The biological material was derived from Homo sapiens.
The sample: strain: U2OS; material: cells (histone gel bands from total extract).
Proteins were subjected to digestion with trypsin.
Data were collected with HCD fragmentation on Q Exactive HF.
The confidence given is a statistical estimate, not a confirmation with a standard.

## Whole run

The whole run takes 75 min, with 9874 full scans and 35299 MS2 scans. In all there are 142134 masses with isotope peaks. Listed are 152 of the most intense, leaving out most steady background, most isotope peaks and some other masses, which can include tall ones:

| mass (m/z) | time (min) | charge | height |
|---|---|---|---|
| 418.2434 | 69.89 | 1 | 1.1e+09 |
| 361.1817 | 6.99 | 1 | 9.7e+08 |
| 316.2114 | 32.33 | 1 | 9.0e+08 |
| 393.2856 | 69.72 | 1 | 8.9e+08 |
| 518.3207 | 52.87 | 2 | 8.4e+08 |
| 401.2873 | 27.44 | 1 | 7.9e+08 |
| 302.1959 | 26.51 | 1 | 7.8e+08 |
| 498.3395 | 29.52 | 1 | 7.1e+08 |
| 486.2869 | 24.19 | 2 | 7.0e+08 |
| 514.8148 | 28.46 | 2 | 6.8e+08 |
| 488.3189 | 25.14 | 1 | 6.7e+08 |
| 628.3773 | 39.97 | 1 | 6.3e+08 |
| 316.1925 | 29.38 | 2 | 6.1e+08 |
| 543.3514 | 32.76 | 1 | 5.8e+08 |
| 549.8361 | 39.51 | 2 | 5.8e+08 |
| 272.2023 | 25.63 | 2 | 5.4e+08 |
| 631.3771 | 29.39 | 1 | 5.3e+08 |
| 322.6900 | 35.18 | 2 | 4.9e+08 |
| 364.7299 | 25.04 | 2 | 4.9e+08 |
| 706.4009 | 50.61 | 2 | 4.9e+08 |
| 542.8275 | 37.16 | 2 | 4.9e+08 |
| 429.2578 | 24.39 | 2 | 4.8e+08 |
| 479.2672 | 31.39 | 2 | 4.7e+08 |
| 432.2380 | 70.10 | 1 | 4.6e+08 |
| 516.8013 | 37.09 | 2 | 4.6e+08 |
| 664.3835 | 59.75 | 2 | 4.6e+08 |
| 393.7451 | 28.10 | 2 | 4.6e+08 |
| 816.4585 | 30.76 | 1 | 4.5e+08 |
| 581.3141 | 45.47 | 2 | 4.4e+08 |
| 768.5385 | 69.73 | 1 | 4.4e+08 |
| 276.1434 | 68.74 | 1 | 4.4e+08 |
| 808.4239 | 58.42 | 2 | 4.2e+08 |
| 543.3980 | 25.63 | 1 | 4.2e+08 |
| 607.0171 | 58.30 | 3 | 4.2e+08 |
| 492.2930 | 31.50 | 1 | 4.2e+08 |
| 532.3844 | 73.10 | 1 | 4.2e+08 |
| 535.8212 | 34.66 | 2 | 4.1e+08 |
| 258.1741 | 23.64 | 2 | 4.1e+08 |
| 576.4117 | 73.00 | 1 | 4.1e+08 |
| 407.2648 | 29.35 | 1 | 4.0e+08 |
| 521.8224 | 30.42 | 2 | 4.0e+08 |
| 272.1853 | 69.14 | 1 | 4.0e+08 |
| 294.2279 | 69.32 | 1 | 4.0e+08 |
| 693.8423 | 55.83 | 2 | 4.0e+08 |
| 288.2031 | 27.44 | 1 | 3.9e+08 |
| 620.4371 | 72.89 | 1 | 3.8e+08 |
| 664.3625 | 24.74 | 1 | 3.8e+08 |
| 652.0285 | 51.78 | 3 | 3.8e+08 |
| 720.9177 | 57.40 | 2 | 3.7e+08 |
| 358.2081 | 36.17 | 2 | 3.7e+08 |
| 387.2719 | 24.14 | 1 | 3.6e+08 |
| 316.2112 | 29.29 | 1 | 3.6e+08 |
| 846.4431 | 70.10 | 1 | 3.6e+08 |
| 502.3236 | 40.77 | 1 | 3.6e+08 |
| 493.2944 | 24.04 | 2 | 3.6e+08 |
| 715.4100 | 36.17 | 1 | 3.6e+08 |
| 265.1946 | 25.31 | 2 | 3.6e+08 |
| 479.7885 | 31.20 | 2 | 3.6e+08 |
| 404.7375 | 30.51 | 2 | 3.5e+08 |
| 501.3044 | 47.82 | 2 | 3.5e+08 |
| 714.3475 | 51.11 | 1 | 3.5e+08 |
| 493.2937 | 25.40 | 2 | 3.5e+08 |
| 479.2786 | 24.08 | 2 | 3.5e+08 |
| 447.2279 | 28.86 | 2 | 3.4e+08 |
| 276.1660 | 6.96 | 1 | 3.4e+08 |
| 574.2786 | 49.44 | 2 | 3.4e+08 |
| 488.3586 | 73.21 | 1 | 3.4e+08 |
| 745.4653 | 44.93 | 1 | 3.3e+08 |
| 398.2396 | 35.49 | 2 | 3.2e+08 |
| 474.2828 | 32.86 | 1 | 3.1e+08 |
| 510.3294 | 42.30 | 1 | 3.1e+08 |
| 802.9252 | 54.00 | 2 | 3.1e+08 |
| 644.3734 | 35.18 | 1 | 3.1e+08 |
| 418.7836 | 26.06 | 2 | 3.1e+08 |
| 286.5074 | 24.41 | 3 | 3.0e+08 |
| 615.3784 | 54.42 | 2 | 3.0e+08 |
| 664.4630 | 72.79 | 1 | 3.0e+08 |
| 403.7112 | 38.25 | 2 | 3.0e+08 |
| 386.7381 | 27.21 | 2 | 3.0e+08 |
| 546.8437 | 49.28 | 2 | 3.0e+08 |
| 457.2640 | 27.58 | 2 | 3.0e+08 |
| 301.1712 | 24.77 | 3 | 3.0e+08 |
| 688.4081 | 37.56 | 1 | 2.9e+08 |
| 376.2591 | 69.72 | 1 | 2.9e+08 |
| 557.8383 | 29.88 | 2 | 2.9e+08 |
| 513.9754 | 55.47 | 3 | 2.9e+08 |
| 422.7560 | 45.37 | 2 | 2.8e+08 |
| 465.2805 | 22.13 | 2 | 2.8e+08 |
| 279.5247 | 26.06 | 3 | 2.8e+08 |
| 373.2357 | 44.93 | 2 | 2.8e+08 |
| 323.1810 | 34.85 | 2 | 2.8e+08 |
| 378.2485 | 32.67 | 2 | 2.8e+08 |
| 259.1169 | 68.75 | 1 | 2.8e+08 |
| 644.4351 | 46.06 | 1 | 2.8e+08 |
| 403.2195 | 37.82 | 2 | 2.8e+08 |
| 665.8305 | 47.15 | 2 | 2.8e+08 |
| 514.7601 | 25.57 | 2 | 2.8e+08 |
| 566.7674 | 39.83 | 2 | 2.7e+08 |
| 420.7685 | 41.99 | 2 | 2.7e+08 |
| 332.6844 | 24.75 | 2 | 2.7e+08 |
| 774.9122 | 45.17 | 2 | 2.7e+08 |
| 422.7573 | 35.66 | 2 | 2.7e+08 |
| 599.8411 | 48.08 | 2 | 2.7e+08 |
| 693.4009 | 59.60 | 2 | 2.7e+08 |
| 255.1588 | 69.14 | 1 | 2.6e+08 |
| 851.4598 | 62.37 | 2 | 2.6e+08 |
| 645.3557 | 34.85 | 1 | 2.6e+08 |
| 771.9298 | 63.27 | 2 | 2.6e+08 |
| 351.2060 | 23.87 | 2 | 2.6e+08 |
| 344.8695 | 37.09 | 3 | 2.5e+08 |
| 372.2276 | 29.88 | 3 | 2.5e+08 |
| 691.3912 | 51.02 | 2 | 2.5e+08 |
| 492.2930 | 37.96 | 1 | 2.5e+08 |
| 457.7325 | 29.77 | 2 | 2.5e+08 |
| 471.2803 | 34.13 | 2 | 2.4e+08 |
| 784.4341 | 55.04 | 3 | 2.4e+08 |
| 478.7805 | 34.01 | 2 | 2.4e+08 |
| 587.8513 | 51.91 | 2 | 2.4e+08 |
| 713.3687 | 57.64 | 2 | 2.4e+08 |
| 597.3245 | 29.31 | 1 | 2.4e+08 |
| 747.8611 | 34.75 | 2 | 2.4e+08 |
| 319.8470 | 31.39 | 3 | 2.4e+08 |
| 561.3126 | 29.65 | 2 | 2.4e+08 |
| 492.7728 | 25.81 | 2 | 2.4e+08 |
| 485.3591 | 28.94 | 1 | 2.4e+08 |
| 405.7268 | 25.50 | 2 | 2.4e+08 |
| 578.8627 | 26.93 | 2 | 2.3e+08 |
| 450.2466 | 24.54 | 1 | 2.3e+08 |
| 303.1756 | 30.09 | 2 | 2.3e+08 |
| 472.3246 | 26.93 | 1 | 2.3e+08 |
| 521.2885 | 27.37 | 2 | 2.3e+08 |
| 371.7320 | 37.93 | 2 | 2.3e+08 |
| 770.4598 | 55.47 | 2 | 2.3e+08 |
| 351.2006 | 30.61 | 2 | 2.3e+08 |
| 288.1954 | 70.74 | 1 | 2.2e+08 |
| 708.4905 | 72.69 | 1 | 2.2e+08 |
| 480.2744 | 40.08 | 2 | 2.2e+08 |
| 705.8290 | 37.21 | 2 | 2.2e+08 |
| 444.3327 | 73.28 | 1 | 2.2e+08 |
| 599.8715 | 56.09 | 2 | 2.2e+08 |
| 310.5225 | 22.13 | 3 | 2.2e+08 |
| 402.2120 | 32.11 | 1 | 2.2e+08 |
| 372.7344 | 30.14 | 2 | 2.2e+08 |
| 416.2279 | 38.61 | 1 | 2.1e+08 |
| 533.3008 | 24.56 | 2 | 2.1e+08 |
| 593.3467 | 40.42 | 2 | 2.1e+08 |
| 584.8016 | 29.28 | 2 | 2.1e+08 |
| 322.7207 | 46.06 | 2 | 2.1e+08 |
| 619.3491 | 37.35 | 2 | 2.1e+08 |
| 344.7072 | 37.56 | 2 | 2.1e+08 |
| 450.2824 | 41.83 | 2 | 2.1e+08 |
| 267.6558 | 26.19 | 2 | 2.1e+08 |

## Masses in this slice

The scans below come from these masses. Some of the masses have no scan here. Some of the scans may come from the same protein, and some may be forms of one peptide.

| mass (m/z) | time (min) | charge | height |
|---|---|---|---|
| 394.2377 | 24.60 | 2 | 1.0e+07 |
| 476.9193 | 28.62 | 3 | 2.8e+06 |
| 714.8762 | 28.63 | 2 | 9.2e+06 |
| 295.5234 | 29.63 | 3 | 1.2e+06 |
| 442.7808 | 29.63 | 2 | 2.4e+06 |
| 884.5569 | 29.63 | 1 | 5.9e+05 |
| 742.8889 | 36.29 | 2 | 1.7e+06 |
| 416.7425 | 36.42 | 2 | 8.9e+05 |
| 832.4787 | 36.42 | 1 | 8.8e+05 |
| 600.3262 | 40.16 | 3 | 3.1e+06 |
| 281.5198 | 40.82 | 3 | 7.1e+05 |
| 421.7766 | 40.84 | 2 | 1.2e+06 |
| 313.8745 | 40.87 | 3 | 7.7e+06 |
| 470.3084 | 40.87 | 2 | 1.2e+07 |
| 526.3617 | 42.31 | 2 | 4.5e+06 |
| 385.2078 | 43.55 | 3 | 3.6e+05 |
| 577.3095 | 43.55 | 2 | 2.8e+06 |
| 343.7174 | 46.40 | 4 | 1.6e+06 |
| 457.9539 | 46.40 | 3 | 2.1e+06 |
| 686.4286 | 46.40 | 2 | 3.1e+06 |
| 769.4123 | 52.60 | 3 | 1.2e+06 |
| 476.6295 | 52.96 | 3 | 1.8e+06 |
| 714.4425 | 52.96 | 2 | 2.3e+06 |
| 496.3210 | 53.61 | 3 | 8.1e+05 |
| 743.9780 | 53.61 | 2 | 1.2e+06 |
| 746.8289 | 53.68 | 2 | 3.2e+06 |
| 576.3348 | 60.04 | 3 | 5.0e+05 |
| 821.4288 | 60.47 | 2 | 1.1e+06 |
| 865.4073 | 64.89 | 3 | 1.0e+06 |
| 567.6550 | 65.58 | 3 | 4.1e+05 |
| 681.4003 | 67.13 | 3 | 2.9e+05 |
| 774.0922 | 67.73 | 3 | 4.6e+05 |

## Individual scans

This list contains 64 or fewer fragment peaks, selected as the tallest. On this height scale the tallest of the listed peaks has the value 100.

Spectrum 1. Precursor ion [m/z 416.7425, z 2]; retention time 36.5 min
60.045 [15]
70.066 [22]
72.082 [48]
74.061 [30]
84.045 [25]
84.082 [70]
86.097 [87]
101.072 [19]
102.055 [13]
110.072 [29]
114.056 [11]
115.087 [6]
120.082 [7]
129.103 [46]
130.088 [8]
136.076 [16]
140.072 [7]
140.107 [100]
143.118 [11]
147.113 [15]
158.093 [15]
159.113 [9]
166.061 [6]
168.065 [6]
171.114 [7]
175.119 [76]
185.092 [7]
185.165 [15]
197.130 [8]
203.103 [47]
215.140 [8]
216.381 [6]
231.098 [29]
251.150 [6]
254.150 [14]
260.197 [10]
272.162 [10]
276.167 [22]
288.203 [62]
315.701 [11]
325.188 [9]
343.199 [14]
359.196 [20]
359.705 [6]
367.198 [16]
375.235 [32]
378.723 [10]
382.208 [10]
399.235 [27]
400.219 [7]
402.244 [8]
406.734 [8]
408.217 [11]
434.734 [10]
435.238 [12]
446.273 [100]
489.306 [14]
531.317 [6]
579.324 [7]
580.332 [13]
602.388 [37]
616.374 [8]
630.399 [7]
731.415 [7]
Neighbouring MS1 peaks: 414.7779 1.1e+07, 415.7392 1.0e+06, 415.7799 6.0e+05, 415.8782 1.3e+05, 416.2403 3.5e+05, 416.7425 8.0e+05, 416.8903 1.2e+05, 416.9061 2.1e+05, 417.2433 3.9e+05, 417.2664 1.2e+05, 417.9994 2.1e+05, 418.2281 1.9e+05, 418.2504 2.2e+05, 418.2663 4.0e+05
Proposed sequence: TELTQIK
Estimated probability: 95%
Annotated peaks: [(74.06, "a1"), (84.05, "imm(E-H2O)"), (84.08, "imm(K-NH3)"), (86.10, "imm(L/I)"), (101.07, "imm(Q)"), (102.06, "imm(E)"), (129.10, "y1-H2O"), (130.09, "y1-NH3"), (147.11, "y1"), (203.10, "a2"), (231.10, "b2"), (260.20, "y2"), (325.19, "internal LTQ-H2O"), (343.20, "internal LTQ"), (489.31, "y4"), (602.39, "y5")]

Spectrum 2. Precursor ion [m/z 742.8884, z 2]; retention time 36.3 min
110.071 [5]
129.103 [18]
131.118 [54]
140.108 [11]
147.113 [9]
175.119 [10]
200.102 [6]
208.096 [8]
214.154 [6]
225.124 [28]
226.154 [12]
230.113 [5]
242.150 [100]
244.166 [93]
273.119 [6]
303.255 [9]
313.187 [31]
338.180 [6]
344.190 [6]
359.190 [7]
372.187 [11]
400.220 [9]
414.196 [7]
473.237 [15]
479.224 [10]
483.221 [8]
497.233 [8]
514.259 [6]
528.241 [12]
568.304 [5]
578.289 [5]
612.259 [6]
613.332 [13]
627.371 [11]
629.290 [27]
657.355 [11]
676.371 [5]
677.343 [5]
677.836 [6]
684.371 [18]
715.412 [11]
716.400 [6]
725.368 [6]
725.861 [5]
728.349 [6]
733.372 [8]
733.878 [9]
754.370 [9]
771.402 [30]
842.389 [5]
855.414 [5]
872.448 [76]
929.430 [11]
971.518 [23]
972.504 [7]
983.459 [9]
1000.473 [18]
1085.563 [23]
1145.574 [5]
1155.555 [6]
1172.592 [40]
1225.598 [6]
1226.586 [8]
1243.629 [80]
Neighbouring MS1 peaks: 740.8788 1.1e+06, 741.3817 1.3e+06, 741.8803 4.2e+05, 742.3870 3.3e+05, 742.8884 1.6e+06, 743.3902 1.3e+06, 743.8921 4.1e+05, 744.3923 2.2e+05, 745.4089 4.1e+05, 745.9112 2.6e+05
Proposed sequence: LQASNVTNK[+56.0262]NDPK
Estimated probability: 90%
Annotated peaks: [(129.10, "y1-H2O"), (147.11, "y1"), (200.10, "internal QA"), (214.15, "a2"), (225.12, "b2-NH3"), (226.15, "y2-H2O"), (242.15, "b2"), (244.17, "y2"), (273.12, "internal ASN"), (313.19, "b3"), (359.19, "y3"), (372.19, "internal ASNV"), (400.22, "b4"), (414.20, "internal K[+56.0262]ND"), (473.24, "y4"), (497.23, "b5-NH3"), (514.26, "b5"), (528.24, "internal NK[+56.0262]ND"), (578.29, "y10-NH3++"), (613.33, "b6"), (657.36, "y5"), (677.34, "y12-H2O++"), (677.84, "y12-NH3++"), (733.88, "precursor-H2O++"), (754.37, "y6-NH3"), (771.40, "y6"), (855.41, "y7-NH3"), (872.45, "y7"), (971.52, "y8"), (1085.56, "y9"), (1155.56, "y10-NH3"), (1172.59, "y10"), (1243.63, "y11")]

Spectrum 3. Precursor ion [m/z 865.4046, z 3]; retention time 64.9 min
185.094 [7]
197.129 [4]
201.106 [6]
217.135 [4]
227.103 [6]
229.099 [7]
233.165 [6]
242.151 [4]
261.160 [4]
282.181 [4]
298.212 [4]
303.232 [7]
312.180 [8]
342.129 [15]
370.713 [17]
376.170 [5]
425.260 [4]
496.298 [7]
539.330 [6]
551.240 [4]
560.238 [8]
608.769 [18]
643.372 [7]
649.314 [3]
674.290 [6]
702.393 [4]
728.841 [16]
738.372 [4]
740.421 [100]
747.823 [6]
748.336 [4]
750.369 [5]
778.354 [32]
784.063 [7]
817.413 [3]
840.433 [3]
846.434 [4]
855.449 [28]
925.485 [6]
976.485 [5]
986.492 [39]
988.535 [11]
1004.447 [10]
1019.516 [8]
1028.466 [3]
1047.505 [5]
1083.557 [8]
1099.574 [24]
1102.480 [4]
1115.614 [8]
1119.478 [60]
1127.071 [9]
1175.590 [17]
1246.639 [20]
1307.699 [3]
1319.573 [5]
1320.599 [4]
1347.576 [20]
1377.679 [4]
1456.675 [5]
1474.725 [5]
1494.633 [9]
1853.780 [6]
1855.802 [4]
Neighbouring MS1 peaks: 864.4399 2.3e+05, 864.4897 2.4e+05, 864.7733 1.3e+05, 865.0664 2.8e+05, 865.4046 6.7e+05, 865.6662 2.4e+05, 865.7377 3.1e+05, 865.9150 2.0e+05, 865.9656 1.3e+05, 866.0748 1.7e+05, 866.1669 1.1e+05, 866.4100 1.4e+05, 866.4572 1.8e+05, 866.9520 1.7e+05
Proposed sequence: FMRDVEPEDPMFLMDPFAIHR as its M+1 isotope
Estimated probability: 99%
Annotated peaks: [(201.11, "internal PM-CO"), (227.10, "internal EP"), (229.10, "internal PM"), (233.17, "internal FL-CO"), (261.16, "internal FL"), (312.18, "y2"), (342.13, "internal PED"), (370.71, "y6++"), (376.17, "internal PMF"), (425.26, "y3"), (496.30, "y4"), (551.24, "b9-H2O++"), (560.24, "b9++"), (608.77, "b10++"), (643.37, "y5"), (649.31, "b5"), (674.29, "b11++"), (740.42, "y6"), (747.82, "b12++"), (778.35, "b6"), (855.45, "y7"), (986.49, "y8"), (1004.45, "b8"), (1099.57, "y9"), (1119.48, "b9"), (1246.64, "y10"), (1319.57, "a11"), (1347.58, "b11"), (1377.68, "y11"), (1474.73, "y12"), (1494.63, "b12"), (1853.78, "b15")]

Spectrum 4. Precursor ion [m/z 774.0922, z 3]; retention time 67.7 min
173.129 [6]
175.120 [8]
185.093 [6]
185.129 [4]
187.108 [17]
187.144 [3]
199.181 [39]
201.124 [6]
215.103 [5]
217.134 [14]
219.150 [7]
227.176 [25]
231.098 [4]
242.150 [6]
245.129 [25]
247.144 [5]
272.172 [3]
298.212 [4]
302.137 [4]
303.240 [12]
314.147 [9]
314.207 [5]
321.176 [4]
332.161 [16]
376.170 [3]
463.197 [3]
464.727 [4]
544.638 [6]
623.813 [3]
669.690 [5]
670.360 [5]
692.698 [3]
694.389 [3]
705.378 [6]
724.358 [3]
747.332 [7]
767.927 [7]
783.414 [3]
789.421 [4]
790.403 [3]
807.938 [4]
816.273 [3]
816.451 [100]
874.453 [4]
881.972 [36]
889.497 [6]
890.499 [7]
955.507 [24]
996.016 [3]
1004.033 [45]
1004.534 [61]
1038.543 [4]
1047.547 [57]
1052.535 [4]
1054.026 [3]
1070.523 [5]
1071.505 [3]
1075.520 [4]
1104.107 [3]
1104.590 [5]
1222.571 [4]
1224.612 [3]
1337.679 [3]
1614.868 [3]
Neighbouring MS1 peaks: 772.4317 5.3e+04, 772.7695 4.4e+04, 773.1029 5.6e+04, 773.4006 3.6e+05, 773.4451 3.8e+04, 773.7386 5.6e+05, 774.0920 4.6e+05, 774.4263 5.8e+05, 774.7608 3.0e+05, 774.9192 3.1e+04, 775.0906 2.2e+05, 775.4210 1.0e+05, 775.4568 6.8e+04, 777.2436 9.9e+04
Proposed sequence: LLSPFMPFVTEELFQRLPR
Estimated probability: 99%
Annotated peaks: [(173.13, "internal LS-CO"), (175.12, "y1"), (185.09, "internal SP"), (199.18, "a2"), (201.12, "internal LS"), (217.13, "internal PF-CO"), (219.15, "internal FV-CO"), (227.18, "b2"), (231.10, "internal TE"), (245.13, "internal PF"), (247.14, "internal FV"), (272.17, "y2"), (314.21, "b3"), (332.16, "internal SPF"), (376.17, "internal PFM"), (669.69, "y16+++"), (694.39, "y11++"), (767.93, "y12++"), (807.94, "y13-NH3++"), (816.45, "y13++"), (881.97, "y14++"), (955.51, "y15++"), (1004.03, "y16++"), (1004.53, "y16++ isotope"), (1038.54, "y17-H2O++"), (1047.55, "y17++"), (1614.87, "y13-NH3")]

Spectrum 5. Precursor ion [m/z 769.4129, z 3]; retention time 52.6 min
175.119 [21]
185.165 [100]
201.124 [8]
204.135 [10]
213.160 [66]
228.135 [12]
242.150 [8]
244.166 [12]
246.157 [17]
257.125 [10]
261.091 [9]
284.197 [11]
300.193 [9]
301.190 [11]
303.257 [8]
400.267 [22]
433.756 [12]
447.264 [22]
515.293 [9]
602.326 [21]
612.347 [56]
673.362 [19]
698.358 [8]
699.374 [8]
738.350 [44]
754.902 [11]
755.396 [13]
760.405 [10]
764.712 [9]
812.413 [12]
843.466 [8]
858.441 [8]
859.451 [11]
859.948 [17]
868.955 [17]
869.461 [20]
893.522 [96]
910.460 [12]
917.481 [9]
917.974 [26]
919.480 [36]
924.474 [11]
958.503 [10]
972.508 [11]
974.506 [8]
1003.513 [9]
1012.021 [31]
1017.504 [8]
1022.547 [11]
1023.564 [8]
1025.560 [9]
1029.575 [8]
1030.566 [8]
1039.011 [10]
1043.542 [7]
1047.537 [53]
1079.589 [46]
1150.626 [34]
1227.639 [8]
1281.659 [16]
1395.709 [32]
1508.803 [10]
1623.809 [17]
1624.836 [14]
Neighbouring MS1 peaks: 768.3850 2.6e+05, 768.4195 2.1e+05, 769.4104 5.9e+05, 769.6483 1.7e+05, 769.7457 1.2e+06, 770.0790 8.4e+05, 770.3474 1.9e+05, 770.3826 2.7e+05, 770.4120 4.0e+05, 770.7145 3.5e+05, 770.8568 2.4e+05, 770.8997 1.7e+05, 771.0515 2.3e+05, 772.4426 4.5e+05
Proposed sequence: VLAGQTLDINMAGEPK[+56.0262]PDRPK
Estimated probability: 90%
Annotated peaks: [(185.17, "a2"), (213.16, "b2"), (228.14, "internal IN"), (242.15, "internal LAG"), (244.17, "y2"), (257.13, "internal AGQ"), (284.20, "b3"), (400.27, "y3"), (447.26, "y7++"), (515.29, "y4"), (612.35, "y5"), (698.36, "y12++"), (754.90, "y13++"), (812.41, "y14++"), (859.95, "y15-H2O++"), (868.96, "y15++"), (869.46, "y15++ isotope"), (893.52, "y7"), (919.48, "y16++"), (974.51, "y17-H2O++"), (1003.51, "y18-NH3++"), (1012.02, "y18++"), (1025.56, "b10"), (1047.54, "y19++"), (1079.59, "y9"), (1150.63, "y10"), (1227.64, "b12"), (1281.66, "y11"), (1395.71, "y12"), (1508.80, "y13"), (1623.81, "y14")]

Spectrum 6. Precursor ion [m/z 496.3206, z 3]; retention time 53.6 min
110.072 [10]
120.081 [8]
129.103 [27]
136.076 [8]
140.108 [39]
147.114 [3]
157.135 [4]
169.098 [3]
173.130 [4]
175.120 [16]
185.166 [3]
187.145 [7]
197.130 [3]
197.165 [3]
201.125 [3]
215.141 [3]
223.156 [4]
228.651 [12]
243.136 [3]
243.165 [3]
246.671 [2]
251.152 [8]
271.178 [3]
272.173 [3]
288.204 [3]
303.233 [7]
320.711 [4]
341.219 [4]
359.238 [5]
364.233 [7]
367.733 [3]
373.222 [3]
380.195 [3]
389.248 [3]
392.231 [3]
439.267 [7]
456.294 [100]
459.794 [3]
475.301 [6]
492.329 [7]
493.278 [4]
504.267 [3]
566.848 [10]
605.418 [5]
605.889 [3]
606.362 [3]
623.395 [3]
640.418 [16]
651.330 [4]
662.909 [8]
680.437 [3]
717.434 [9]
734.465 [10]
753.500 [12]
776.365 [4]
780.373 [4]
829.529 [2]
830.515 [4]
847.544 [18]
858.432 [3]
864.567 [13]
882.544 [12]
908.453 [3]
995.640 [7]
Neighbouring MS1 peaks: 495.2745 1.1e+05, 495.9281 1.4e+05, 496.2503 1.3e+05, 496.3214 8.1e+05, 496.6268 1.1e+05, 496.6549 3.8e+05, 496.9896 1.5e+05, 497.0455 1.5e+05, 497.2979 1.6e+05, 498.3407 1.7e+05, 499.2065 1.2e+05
Proposed sequence: KLIHLEIK[+56.0262]PAIR
Estimated probability: 90%
Annotated peaks: [(110.07, "imm(H)"), (169.10, "internal PA"), (175.12, "y1"), (215.14, "internal LE-CO"), (223.16, "internal IH-CO"), (228.65, "y4++"), (243.14, "internal LE"), (246.67, "b4++"), (251.15, "internal IH"), (271.18, "y2-NH3"), (288.20, "y2"), (320.71, "y5++"), (359.24, "y3"), (364.23, "internal LIH"), (367.73, "b6++"), (380.20, "internal HLE"), (439.27, "y4-NH3"), (456.29, "y4"), (475.30, "b4-NH3"), (492.33, "b4"), (493.28, "internal IHLE"), (566.85, "y9++"), (605.42, "b5"), (623.40, "y10++"), (640.42, "y5"), (717.43, "b6-NH3"), (734.47, "b6"), (753.50, "y6"), (829.53, "b7-H2O"), (830.52, "b7-NH3"), (847.54, "b7"), (882.54, "y7"), (995.64, "y8")]

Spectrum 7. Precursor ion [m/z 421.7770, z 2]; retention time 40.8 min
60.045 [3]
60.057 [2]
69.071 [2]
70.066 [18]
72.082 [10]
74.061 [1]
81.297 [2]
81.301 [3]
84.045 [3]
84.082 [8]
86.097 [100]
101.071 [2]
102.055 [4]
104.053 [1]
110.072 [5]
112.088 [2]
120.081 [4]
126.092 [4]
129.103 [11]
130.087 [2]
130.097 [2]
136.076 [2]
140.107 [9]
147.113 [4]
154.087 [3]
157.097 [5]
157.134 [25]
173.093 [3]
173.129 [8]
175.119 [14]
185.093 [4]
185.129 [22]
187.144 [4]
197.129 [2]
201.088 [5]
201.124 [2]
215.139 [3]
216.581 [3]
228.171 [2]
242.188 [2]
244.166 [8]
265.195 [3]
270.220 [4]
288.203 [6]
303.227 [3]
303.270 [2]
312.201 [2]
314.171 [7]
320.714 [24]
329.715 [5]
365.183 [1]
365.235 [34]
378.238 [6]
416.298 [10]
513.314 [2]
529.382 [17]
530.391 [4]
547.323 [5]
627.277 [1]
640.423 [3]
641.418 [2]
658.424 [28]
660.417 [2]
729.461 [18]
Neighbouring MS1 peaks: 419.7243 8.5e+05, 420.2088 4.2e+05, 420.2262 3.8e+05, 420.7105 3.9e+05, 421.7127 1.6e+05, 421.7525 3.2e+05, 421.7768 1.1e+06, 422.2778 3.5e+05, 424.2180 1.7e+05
Proposed sequence: IAELKLR
Estimated probability: 95%
Annotated peaks: [(84.05, "imm(E-H2O)"), (84.08, "imm(K-NH3)"), (86.10, "imm(L/I)"), (102.06, "imm(E)"), (112.09, "imm(R-NH3)"), (157.13, "a2"), (173.09, "internal AE-CO"), (175.12, "y1"), (185.13, "b2"), (201.09, "internal AE"), (242.19, "internal LK"), (265.20, "y4++"), (288.20, "y2"), (314.17, "b3"), (320.71, "y5-H2O++"), (329.72, "y5++"), (365.24, "y6++"), (416.30, "y3"), (529.38, "y4"), (658.42, "y5"), (729.46, "y6")]

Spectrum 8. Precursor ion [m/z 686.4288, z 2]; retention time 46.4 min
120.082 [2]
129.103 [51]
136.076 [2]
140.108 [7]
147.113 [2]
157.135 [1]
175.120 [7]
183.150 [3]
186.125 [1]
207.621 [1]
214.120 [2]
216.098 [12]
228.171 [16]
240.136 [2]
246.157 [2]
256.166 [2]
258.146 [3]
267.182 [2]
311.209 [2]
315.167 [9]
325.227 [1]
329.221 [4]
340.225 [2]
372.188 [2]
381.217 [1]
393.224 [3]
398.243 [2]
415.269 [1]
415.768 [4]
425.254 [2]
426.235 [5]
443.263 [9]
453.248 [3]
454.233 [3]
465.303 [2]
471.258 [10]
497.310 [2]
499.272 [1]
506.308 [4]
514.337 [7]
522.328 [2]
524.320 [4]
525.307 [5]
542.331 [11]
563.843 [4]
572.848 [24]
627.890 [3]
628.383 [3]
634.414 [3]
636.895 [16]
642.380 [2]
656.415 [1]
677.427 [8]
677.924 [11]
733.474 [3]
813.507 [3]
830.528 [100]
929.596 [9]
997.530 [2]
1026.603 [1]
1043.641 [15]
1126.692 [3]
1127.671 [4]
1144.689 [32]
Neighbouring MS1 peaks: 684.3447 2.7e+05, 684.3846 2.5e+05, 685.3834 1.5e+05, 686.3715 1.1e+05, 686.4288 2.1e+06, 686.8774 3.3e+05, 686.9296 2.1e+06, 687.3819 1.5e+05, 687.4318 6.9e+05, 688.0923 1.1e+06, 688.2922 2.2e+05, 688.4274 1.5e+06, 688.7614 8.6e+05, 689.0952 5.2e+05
Proposed sequence: VKTNVPVKLFAR
Estimated probability: 99%
Annotated peaks: [(120.08, "imm(F)"), (175.12, "y1"), (186.13, "internal NV-CO"), (214.12, "internal NV"), (216.10, "internal TN"), (228.17, "b2"), (246.16, "y2"), (311.21, "b3-H2O"), (315.17, "internal TNV"), (325.23, "internal PVK"), (329.22, "b3"), (393.22, "y3"), (415.27, "a4"), (415.77, "y7++"), (425.25, "b4-H2O"), (426.24, "b4-NH3"), (443.26, "b4"), (465.30, "y8++"), (506.31, "y4"), (514.34, "a5"), (522.33, "y9++"), (524.32, "b5-H2O"), (525.31, "b5-NH3"), (542.33, "b5"), (572.85, "y10++"), (627.89, "y11-H2O++"), (628.38, "y11-NH3++"), (636.90, "y11++"), (656.42, "internal PVKLFA"), (677.43, "precursor-H2O++"), (677.92, "precursor-H2O++ isotope"), (733.47, "y6"), (813.51, "y7-NH3"), (830.53, "y7"), (929.60, "y8"), (1043.64, "y9"), (1126.69, "b10"), (1127.67, "y10-NH3"), (1144.69, "y10")]

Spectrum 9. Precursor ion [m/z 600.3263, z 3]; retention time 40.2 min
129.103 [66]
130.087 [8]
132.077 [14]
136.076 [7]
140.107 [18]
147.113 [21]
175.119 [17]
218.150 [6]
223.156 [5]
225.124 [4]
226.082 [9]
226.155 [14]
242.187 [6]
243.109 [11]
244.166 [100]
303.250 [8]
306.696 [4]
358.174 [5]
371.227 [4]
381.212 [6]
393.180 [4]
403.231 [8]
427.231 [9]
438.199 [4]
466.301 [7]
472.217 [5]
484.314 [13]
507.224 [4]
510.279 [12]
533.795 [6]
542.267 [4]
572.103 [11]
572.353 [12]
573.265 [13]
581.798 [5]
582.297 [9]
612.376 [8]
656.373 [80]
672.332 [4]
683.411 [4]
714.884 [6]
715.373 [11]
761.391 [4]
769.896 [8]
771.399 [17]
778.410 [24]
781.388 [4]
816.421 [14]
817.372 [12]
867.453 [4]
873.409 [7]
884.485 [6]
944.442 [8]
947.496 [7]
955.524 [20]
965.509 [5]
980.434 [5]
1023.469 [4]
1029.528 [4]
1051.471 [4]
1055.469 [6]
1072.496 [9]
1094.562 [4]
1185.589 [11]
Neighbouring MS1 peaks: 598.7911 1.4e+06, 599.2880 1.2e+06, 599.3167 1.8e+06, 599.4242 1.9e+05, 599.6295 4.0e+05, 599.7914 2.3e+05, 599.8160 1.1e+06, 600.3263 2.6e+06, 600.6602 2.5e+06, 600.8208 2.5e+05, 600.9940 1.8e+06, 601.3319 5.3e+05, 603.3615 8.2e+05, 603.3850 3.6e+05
Proposed sequence: [+42.0106]-SLKLQASNVTNKNDPK
Estimated probability: 99%
Annotated peaks: [(129.10, "y1-H2O"), (130.09, "y1-NH3"), (147.11, "y1"), (225.12, "b2-H2O"), (226.16, "y2-H2O"), (244.17, "y2"), (358.17, "internal KND"), (371.23, "b3"), (466.30, "b4-H2O"), (472.22, "internal NKND"), (484.31, "b4"), (533.80, "b10-H2O++"), (612.38, "b5"), (683.41, "b6"), (715.37, "y6"), (769.90, "b14-NH3++"), (778.41, "b14++"), (816.42, "y7"), (867.45, "b8-NH3"), (884.49, "b8"), (1029.53, "y9")]

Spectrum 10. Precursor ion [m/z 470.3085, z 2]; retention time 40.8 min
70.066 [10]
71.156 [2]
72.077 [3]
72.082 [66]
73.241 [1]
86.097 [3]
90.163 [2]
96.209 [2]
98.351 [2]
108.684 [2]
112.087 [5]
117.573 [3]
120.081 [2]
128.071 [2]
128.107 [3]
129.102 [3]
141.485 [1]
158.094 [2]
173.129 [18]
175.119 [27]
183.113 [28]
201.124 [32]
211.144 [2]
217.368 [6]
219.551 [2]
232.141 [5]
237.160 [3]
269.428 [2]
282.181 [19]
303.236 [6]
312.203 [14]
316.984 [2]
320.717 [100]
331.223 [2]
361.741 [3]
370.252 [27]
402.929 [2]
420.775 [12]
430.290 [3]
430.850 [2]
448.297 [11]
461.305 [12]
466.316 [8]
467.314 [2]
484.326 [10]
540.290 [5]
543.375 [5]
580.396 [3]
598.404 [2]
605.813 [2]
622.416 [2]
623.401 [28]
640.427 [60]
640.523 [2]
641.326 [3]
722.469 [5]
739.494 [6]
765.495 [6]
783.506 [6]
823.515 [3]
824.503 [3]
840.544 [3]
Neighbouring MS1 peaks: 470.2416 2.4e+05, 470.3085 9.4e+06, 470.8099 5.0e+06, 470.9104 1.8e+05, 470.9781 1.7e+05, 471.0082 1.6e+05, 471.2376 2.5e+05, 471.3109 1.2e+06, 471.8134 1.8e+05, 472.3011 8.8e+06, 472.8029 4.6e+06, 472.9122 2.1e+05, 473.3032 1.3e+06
Proposed sequence: VTVPLVRR
Estimated probability: 99%
Annotated peaks: [(70.07, "imm(P)"), (72.08, "imm(V)"), (86.10, "imm(L/I)"), (112.09, "imm(R-NH3)"), (158.09, "y1-NH3"), (173.13, "a2"), (175.12, "y1"), (183.11, "b2-H2O"), (201.12, "b2"), (211.14, "internal PL"), (282.18, "b3-H2O"), (312.20, "y5-NH3++"), (320.72, "y5++"), (331.22, "y2"), (361.74, "y6-NH3++"), (370.25, "y6++"), (420.78, "y7++"), (430.29, "y3"), (461.31, "precursor-H2O++"), (466.32, "internal PLVR"), (543.38, "y4"), (623.40, "y5-NH3"), (640.43, "y5"), (722.47, "y6-NH3"), (739.49, "y6"), (765.50, "b7"), (823.52, "y7-NH3"), (840.54, "y7")]

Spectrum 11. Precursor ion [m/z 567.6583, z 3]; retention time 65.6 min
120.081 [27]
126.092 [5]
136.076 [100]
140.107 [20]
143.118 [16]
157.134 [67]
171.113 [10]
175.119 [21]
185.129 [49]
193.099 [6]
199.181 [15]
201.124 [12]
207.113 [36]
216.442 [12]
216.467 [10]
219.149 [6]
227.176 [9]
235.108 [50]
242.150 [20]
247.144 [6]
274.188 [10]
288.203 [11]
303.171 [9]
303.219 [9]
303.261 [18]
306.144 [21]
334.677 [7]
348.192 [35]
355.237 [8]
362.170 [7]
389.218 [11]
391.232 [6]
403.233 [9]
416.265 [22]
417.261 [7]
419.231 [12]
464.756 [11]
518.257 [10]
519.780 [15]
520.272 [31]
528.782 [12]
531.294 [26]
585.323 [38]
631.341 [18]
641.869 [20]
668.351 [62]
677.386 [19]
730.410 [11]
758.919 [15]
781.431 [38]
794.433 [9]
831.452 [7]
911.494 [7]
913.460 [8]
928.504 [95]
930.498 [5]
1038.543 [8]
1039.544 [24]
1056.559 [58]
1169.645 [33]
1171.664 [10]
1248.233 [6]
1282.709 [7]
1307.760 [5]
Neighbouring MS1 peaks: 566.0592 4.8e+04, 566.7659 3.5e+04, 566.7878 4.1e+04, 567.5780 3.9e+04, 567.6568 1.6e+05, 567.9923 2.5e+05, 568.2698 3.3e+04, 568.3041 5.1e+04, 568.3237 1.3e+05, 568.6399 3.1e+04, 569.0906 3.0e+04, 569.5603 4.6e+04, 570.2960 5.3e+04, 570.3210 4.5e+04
Proposed sequence: LAYAIIQFLHDQLR
Estimated probability: 90%
Annotated peaks: [(120.08, "imm(F)"), (136.08, "imm(Y)"), (157.13, "a2"), (175.12, "y1"), (185.13, "b2"), (199.18, "internal II-CO"), (207.11, "internal AY-CO"), (227.18, "internal II"), (235.11, "internal AY"), (242.15, "internal IQ"), (288.20, "y2"), (306.14, "internal AYA"), (334.68, "y5++"), (348.19, "b3"), (355.24, "internal IIQ"), (389.22, "internal IQF"), (391.23, "a4"), (416.27, "y3"), (419.23, "b4"), (464.76, "y7++"), (519.78, "y8-H2O++"), (520.27, "y8-NH3++"), (528.78, "y8++"), (531.29, "y4"), (585.32, "y9++"), (641.87, "y10++"), (668.35, "y5"), (677.39, "y11++"), (758.92, "y12++"), (781.43, "y6"), (794.43, "y13++"), (928.50, "y7"), (1038.54, "y8-H2O"), (1039.54, "y8-NH3"), (1056.56, "y8"), (1169.65, "y9")]

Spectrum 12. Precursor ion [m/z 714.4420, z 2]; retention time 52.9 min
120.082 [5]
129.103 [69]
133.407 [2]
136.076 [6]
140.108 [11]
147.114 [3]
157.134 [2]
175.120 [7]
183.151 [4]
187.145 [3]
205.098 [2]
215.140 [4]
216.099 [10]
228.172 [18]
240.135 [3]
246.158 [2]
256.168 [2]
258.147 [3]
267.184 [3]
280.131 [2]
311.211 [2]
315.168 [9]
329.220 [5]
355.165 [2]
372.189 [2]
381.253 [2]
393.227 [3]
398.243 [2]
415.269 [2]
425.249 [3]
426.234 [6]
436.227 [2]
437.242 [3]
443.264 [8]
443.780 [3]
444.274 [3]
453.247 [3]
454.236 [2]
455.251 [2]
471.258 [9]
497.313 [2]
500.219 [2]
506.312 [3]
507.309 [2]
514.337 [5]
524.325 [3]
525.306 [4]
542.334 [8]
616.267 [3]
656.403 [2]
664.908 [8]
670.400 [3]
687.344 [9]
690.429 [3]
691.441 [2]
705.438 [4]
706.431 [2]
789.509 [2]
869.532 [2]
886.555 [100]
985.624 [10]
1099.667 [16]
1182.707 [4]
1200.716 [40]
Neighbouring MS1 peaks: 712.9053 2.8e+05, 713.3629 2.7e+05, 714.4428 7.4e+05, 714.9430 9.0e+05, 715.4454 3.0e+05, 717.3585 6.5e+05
Compared with scan 8, this peptide measures about 56.03 Da heavier. Shared peaks include that scan's b2, b3, b4, b5, y1, y2, y3 and y4. Shifted by that mass, divided by the ion's charge: that scan's y6 to 789.51, y7 to 886.56, y7++ to 443.78, y8 to 985.62, y9 to 1099.67.
Proposed sequence: VKTNVPVK[+56.0262]LFAR
Estimated probability: 90%
Annotated peaks: [(120.08, "imm(F)"), (175.12, "y1"), (216.10, "internal TN"), (228.17, "b2"), (246.16, "y2"), (311.21, "b3-H2O"), (315.17, "internal TNV"), (329.22, "b3"), (381.25, "internal PVK[+56.0262]"), (393.23, "y3"), (415.27, "a4"), (425.25, "b4-H2O"), (426.23, "b4-NH3"), (443.26, "b4"), (443.78, "y7++"), (506.31, "y4"), (514.34, "a5"), (524.33, "b5-H2O"), (525.31, "b5-NH3"), (542.33, "b5"), (656.40, "y11-NH3++"), (664.91, "y11++"), (690.43, "y5"), (705.44, "precursor-H2O++"), (789.51, "y6"), (869.53, "y7-NH3"), (886.56, "y7"), (985.62, "y8"), (1099.67, "y9"), (1200.72, "y10")]

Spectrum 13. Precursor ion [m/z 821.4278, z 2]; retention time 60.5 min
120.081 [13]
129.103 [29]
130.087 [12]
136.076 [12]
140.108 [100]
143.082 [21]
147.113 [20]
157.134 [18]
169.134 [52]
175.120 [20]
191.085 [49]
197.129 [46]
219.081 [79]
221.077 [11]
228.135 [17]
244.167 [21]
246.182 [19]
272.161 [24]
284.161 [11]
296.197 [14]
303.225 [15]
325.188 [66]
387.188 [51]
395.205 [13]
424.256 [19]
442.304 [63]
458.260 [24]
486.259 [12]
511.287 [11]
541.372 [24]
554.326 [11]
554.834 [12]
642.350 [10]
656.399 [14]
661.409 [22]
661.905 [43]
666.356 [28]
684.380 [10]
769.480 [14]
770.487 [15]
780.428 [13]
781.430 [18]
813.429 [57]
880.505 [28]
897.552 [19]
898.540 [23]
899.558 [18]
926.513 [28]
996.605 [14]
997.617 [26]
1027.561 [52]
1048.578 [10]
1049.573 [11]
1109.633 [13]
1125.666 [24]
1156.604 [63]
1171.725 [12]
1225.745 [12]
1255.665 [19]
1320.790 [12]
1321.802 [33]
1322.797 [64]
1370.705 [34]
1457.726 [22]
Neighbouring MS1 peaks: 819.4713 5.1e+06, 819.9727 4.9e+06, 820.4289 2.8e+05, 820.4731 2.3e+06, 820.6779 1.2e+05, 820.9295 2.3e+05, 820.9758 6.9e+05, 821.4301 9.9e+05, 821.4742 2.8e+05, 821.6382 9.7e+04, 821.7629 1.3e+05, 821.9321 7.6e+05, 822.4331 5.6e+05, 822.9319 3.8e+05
Proposed sequence: K[+56.0262]SDVETIFSK[+56.0262]YGR
Estimated probability: 85%
Other possibilities: other (prob. 15%)
Annotated peaks: [(120.08, "imm(F)"), (136.08, "imm(Y)"), (157.13, "a1"), (175.12, "y1"), (244.17, "a2"), (272.16, "b2"), (387.19, "b3"), (395.21, "y3"), (458.26, "a4"), (486.26, "b4"), (666.36, "y5"), (813.43, "y6"), (926.51, "y7"), (1027.56, "y8"), (1156.60, "y9"), (1255.67, "y10"), (1370.71, "y11"), (1457.73, "y12")]

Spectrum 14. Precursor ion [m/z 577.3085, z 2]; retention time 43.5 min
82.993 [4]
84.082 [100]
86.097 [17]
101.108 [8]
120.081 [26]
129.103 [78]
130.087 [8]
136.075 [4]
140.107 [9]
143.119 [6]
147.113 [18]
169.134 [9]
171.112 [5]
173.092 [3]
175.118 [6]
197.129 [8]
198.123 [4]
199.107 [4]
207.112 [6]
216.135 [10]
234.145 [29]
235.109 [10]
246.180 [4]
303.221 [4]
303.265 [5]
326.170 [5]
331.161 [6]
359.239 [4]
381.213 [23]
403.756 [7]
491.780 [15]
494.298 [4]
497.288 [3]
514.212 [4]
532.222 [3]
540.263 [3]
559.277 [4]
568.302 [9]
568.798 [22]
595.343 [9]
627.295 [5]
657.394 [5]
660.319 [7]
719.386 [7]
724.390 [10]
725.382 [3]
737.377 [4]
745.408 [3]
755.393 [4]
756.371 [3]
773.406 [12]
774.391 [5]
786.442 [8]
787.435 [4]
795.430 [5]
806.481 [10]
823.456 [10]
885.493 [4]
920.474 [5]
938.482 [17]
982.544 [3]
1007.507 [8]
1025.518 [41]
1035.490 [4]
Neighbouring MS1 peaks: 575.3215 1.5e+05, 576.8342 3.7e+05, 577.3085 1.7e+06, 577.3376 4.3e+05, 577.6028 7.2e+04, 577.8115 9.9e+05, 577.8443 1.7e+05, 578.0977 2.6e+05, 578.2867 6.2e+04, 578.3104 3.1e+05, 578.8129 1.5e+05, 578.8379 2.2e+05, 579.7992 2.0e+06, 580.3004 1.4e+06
Proposed sequence: KSDVETIFSK
Estimated probability: 99%
Annotated peaks: [(84.08, "imm(K-NH3)"), (86.10, "imm(L/I)"), (101.11, "a1"), (120.08, "imm(F)"), (129.10, "y1-H2O"), (130.09, "y1-NH3"), (147.11, "y1"), (198.12, "b2-H2O"), (199.11, "b2-NH3"), (207.11, "internal FS-CO"), (216.14, "b2"), (234.15, "y2"), (235.11, "internal FS"), (331.16, "b3"), (381.21, "y3"), (494.30, "y4"), (559.28, "b5"), (568.30, "precursor-H2O++"), (568.80, "precursor-NH3++"), (595.34, "y5"), (660.32, "b6"), (724.39, "y6"), (745.41, "a7"), (755.39, "b7-H2O"), (756.37, "b7-NH3"), (773.41, "b7"), (823.46, "y7"), (920.47, "b8"), (938.48, "y8"), (1007.51, "b9"), (1025.52, "y9")]

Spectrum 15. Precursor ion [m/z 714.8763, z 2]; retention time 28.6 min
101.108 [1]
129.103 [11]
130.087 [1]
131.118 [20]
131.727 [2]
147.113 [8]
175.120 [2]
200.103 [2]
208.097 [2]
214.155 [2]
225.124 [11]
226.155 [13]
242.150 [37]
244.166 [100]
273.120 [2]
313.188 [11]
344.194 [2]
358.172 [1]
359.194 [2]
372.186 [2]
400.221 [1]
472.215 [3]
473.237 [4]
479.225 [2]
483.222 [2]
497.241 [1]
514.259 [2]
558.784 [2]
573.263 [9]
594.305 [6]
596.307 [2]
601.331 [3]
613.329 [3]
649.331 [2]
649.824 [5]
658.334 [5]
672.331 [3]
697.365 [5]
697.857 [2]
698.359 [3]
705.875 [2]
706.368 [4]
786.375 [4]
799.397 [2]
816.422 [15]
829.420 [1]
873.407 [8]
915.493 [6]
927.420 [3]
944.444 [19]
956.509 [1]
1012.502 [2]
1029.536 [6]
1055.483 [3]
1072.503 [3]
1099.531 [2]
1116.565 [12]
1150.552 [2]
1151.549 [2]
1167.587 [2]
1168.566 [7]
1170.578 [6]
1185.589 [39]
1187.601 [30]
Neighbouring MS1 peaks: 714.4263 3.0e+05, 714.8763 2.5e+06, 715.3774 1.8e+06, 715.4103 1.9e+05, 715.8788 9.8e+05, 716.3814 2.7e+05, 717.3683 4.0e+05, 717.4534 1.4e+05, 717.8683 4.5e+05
Compared with scan 2, the neutral mass is about 56.02 Da lighter. Recurring here: scan 2's b3, b4, b5, b6, y1, y2, y3 and y4. Shifted by that mass: scan 2's y5 to 601.33, y7 to 816.42, y8 to 915.49, y9 to 1029.54, y10 to 1116.57.
Proposed sequence: LQASNVTNKNDPK
Estimated probability: 99%
Annotated peaks: [(101.11, "imm(K)"), (129.10, "y1-H2O"), (130.09, "y1-NH3"), (147.11, "y1"), (200.10, "internal QA"), (214.16, "a2"), (225.12, "b2-NH3"), (226.16, "y2-H2O"), (242.15, "b2"), (244.17, "y2"), (273.12, "internal ASN"), (313.19, "b3"), (344.19, "internal TNK"), (358.17, "internal KND"), (359.19, "y3"), (372.19, "internal ASNV"), (400.22, "b4"), (472.22, "internal NKND"), (473.24, "y4"), (497.24, "b5-NH3"), (514.26, "b5"), (558.78, "y10++"), (594.31, "y11++"), (596.31, "b6-NH3"), (601.33, "y5"), (613.33, "b6"), (649.33, "y12-H2O++"), (649.82, "y12-NH3++"), (658.33, "y12++"), (705.88, "precursor-H2O++"), (706.37, "precursor-NH3++"), (799.40, "y7-NH3"), (816.42, "y7"), (915.49, "y8"), (956.51, "b9"), (1012.50, "y9-NH3"), (1029.54, "y9"), (1099.53, "y10-NH3"), (1116.57, "y10"), (1167.59, "b11-H2O"), (1168.57, "b11-NH3"), (1170.58, "y11-NH3"), (1185.59, "b11"), (1187.60, "y11")]

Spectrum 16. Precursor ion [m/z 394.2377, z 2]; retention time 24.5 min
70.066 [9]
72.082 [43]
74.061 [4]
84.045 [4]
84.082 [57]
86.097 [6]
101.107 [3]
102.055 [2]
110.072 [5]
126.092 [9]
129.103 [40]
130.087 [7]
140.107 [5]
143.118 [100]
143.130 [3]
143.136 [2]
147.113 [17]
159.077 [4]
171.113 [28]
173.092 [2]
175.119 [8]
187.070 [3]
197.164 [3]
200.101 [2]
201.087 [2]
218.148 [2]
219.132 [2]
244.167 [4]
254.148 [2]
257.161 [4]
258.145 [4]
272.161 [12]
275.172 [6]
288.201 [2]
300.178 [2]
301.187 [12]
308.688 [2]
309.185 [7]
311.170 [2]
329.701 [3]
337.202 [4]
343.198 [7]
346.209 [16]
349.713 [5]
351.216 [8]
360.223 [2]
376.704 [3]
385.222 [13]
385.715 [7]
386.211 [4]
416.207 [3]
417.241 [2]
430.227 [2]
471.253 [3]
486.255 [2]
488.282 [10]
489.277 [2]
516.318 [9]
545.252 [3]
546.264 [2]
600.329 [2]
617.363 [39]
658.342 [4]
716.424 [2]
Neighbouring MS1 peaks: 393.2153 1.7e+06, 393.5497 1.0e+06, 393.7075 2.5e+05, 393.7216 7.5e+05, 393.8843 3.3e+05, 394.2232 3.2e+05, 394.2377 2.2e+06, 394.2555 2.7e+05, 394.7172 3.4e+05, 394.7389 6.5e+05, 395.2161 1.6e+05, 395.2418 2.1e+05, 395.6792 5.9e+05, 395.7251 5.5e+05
Proposed sequence: SK[+56.0262]AQVAK
Estimated probability: 60%
Other possibilities: other (prob. 40%)
Annotated peaks: [(72.08, "imm(V)"), (84.05, "imm(Q-NH3)"), (84.08, "imm(K-NH3)"), (101.11, "imm(K)"), (129.10, "y1-H2O"), (130.09, "y1-NH3"), (147.11, "y1"), (218.15, "y2"), (244.17, "a2"), (254.15, "b2-H2O"), (272.16, "b2"), (343.20, "b3"), (471.25, "b4"), (516.32, "y5")]

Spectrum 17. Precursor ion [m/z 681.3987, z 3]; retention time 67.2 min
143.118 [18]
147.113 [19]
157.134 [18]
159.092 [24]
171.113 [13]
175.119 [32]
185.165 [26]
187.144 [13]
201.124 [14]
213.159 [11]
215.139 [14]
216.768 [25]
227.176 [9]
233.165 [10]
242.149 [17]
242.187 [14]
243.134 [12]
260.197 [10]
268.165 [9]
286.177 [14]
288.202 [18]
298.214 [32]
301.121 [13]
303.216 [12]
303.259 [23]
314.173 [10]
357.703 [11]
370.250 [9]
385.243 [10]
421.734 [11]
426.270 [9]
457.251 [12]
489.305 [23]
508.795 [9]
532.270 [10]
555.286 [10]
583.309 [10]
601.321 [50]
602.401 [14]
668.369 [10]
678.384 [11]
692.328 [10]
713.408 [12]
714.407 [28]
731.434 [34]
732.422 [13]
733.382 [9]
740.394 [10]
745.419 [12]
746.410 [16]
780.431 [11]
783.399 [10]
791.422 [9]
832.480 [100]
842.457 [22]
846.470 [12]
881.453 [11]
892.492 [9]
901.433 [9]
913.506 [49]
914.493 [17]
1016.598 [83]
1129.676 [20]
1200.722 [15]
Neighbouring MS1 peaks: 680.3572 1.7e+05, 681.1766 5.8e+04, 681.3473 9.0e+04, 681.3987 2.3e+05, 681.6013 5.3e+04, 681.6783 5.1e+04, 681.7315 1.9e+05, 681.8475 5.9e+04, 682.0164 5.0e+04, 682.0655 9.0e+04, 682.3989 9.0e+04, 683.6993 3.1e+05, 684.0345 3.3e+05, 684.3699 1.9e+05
Relative to scan 1, the neutral mass is about 1209.70 Da heavier. The peaks in common include that scan's y1, y2 and y4.
Proposed sequence: LK[+56.0262]SSELQAIK[+56.0262]TELTQIK
Estimated probability: 55%
Other possibilities: other (prob. 45%)
Annotated peaks: [(147.11, "y1"), (187.14, "internal LT-CO"), (215.14, "internal LT"), (242.15, "internal LQ"), (242.19, "y2-H2O"), (243.13, "internal EL"), (260.20, "y2"), (268.17, "internal K[+56.0262]T-H2O"), (286.18, "internal K[+56.0262]T"), (298.21, "b2"), (357.70, "b6++"), (385.24, "b3"), (421.73, "b7++"), (426.27, "internal LQAI"), (457.25, "b8++"), (489.31, "y4"), (508.80, "y8++"), (583.31, "b5-H2O"), (601.32, "b5"), (713.41, "y6-H2O"), (714.41, "b6"), (731.43, "y6"), (832.48, "y7"), (842.46, "b7"), (913.51, "b8"), (1016.60, "y8"), (1129.68, "y9"), (1200.72, "y10")]

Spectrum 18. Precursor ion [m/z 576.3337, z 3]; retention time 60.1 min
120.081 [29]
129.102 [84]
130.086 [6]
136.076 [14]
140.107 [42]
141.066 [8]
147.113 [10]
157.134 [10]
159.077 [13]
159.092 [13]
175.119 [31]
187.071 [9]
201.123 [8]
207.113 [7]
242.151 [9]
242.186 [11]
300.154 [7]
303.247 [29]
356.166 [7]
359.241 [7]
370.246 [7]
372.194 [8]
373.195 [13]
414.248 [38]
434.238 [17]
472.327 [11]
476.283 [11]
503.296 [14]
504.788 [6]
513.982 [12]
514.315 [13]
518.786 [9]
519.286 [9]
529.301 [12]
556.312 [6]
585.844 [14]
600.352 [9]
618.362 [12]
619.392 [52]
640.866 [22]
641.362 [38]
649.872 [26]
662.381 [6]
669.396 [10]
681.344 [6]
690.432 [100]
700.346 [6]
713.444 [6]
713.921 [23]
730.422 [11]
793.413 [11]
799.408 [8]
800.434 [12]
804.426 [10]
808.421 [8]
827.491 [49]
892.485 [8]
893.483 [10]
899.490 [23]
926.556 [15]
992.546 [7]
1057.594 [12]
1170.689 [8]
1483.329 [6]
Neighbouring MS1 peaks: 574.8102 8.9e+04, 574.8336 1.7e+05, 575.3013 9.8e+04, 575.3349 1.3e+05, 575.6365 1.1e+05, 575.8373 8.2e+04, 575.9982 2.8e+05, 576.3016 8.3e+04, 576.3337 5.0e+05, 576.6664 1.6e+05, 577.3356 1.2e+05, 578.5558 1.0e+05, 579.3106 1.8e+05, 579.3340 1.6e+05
Proposed sequence: ADLKQLMVHAFIK[+56.0262]R as its M+1 isotope
Estimated probability: 90%
Annotated peaks: [(120.08, "imm(F)"), (159.08, "a2"), (175.12, "y1"), (187.07, "b2"), (242.15, "internal QL"), (242.19, "internal LK"), (300.15, "b3"), (359.24, "y2"), (370.25, "internal LKQ"), (414.25, "y6++"), (472.33, "y3"), (476.28, "y11+++"), (513.98, "y12+++"), (514.32, "y12+++ isotope"), (518.79, "b9++"), (519.29, "b9++ isotope"), (529.30, "y8++"), (556.31, "b5"), (585.84, "y9++"), (619.39, "y4"), (641.36, "y10-NH3++"), (649.87, "y10++"), (669.40, "b6"), (690.43, "y5"), (713.92, "y11++"), (800.43, "b7"), (827.49, "y6"), (899.49, "b8"), (926.56, "y7"), (1057.59, "y8"), (1170.69, "y9")]

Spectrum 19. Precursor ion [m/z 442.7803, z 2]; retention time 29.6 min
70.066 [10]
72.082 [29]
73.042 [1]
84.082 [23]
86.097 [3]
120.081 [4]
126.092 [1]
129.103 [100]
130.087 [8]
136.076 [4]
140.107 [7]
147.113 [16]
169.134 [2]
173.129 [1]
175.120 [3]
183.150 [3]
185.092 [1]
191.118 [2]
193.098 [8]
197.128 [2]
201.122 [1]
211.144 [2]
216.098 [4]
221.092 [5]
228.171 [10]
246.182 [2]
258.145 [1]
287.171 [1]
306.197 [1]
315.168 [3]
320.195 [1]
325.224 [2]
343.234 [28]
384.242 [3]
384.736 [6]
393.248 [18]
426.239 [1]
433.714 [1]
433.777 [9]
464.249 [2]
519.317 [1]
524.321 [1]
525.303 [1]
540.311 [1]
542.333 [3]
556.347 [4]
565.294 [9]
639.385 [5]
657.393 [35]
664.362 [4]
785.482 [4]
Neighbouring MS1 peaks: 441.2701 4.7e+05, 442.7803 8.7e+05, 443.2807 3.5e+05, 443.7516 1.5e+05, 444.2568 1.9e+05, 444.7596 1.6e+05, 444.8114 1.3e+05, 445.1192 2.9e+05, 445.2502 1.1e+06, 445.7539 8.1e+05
Against scan 8, the neutral mass is about 487.30 Da lighter. The peaks in common include that scan's b2 and b5. Moved by the same mass: that scan's b10 to 639.39 (b6 here), y6 to 246.18 (y2 here), y7 to 343.23 (y3 here), y9 to 556.35 (y5 here), y10 to 657.39 (y6 here).
Proposed sequence: VKTNVPVK
Estimated probability: 99%
Annotated peaks: [(70.07, "imm(P)"), (72.08, "imm(V)"), (84.08, "imm(K-NH3)"), (129.10, "y1-H2O"), (130.09, "y1-NH3"), (147.11, "y1"), (169.13, "internal VP-CO"), (197.13, "internal VP"), (211.14, "b2-NH3"), (216.10, "internal TN"), (228.17, "b2"), (246.18, "y2"), (315.17, "internal TNV"), (320.20, "b6++"), (325.22, "y3-H2O"), (343.23, "y3"), (384.24, "y7-H2O++"), (384.74, "y7-NH3++"), (393.25, "y7++"), (426.24, "b4-NH3"), (433.78, "precursor-H2O++"), (524.32, "b5-H2O"), (525.30, "b5-NH3"), (542.33, "b5"), (556.35, "y5"), (639.39, "b6"), (657.39, "y6"), (785.48, "y7")]

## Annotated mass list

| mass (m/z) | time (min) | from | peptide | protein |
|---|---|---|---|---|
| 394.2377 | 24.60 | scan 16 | SK[+56.0262]AQVAK (uncertain) | UBA2, if the peptide is right |
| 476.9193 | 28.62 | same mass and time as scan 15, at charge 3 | LQASNVTNKNDPK | RALY |
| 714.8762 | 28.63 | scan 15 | LQASNVTNKNDPK | RALY |
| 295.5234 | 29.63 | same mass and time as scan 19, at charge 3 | VKTNVPVK | RALY |
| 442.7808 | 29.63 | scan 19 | VKTNVPVK | RALY |
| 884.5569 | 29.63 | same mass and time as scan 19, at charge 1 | VKTNVPVK | RALY |
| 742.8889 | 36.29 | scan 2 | LQASNVTNK[+56.0262]NDPK | RALY |
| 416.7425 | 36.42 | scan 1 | TELTQIK | RALY |
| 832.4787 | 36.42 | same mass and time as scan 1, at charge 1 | TELTQIK | RALY |
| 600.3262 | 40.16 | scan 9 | [+42.0106]-SLKLQASNVTNKNDPK | RALY |
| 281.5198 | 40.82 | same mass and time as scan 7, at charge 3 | IAELKLR | SGTA |
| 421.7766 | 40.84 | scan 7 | IAELKLR | SGTA |
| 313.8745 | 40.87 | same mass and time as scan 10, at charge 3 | VTVPLVRR | RALY |
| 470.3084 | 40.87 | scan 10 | VTVPLVRR | RALY |
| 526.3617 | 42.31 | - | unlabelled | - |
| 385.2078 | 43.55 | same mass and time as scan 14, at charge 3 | KSDVETIFSK | RALY |
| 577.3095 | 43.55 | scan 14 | KSDVETIFSK | RALY |
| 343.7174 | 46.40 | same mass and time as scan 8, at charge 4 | VKTNVPVKLFAR | RALY |
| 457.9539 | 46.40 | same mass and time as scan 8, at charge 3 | VKTNVPVKLFAR | RALY |
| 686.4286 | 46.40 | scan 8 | VKTNVPVKLFAR | RALY |
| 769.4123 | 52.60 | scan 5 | VLAGQTLDINMAGEPK[+56.0262]PDRPK | RALY |
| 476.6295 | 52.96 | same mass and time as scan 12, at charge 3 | VKTNVPVK[+56.0262]LFAR | RALY |
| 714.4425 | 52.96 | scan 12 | VKTNVPVK[+56.0262]LFAR | RALY |
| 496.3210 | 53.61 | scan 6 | KLIHLEIK[+56.0262]PAIR | MAP2K1 (or a close relative) |
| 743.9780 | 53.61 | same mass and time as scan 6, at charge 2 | KLIHLEIK[+56.0262]PAIR | MAP2K1 (or a close relative) |
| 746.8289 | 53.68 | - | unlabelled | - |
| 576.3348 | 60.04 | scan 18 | ADLKQLMVHAFIK[+56.0262]R as its M+1 isotope | MAP2K1 |
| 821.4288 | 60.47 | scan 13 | K[+56.0262]SDVETIFSK[+56.0262]YGR | RALY |
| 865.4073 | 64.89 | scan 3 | FMRDVEPEDPMFLMDPFAIHR as its M+1 isotope | MLF2 |
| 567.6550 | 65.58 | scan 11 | LAYAIIQFLHDQLR | SGTA |
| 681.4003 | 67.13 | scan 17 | LK[+56.0262]SSELQAIK[+56.0262]TELTQIK (uncertain) | RALY, if the peptide is right |
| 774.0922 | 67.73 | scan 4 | LLSPFMPFVTEELFQRLPR | VARS1 |

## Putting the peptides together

- Scans 1, 2, 5, 8, 9, 10, 12, 13, 14, 15 and 19: 9 peptides of RNA-binding protein Raly (RALY, Q9UKM9). These scans cover residues 2-17, 35-47, 79-99, 150-169 and 192-198 of its 306 residues. Scan 17 may belong here too.
- Scans 6 and 18: 2 peptides of Dual specificity mitogen-activated protein kinase kinase 1 (MAP2K1, Q02750). These scans cover residues 97-108 and 350-363 of its 393 residues. 1 of the peptides could also come from a close relative.
- Scans 7 and 11: 2 peptides of Small glutamine-rich tetratricopeptide repeat-containing protein alpha (SGTA, O43765). These scans cover residues 7-20 and 201-207 of its 313 residues.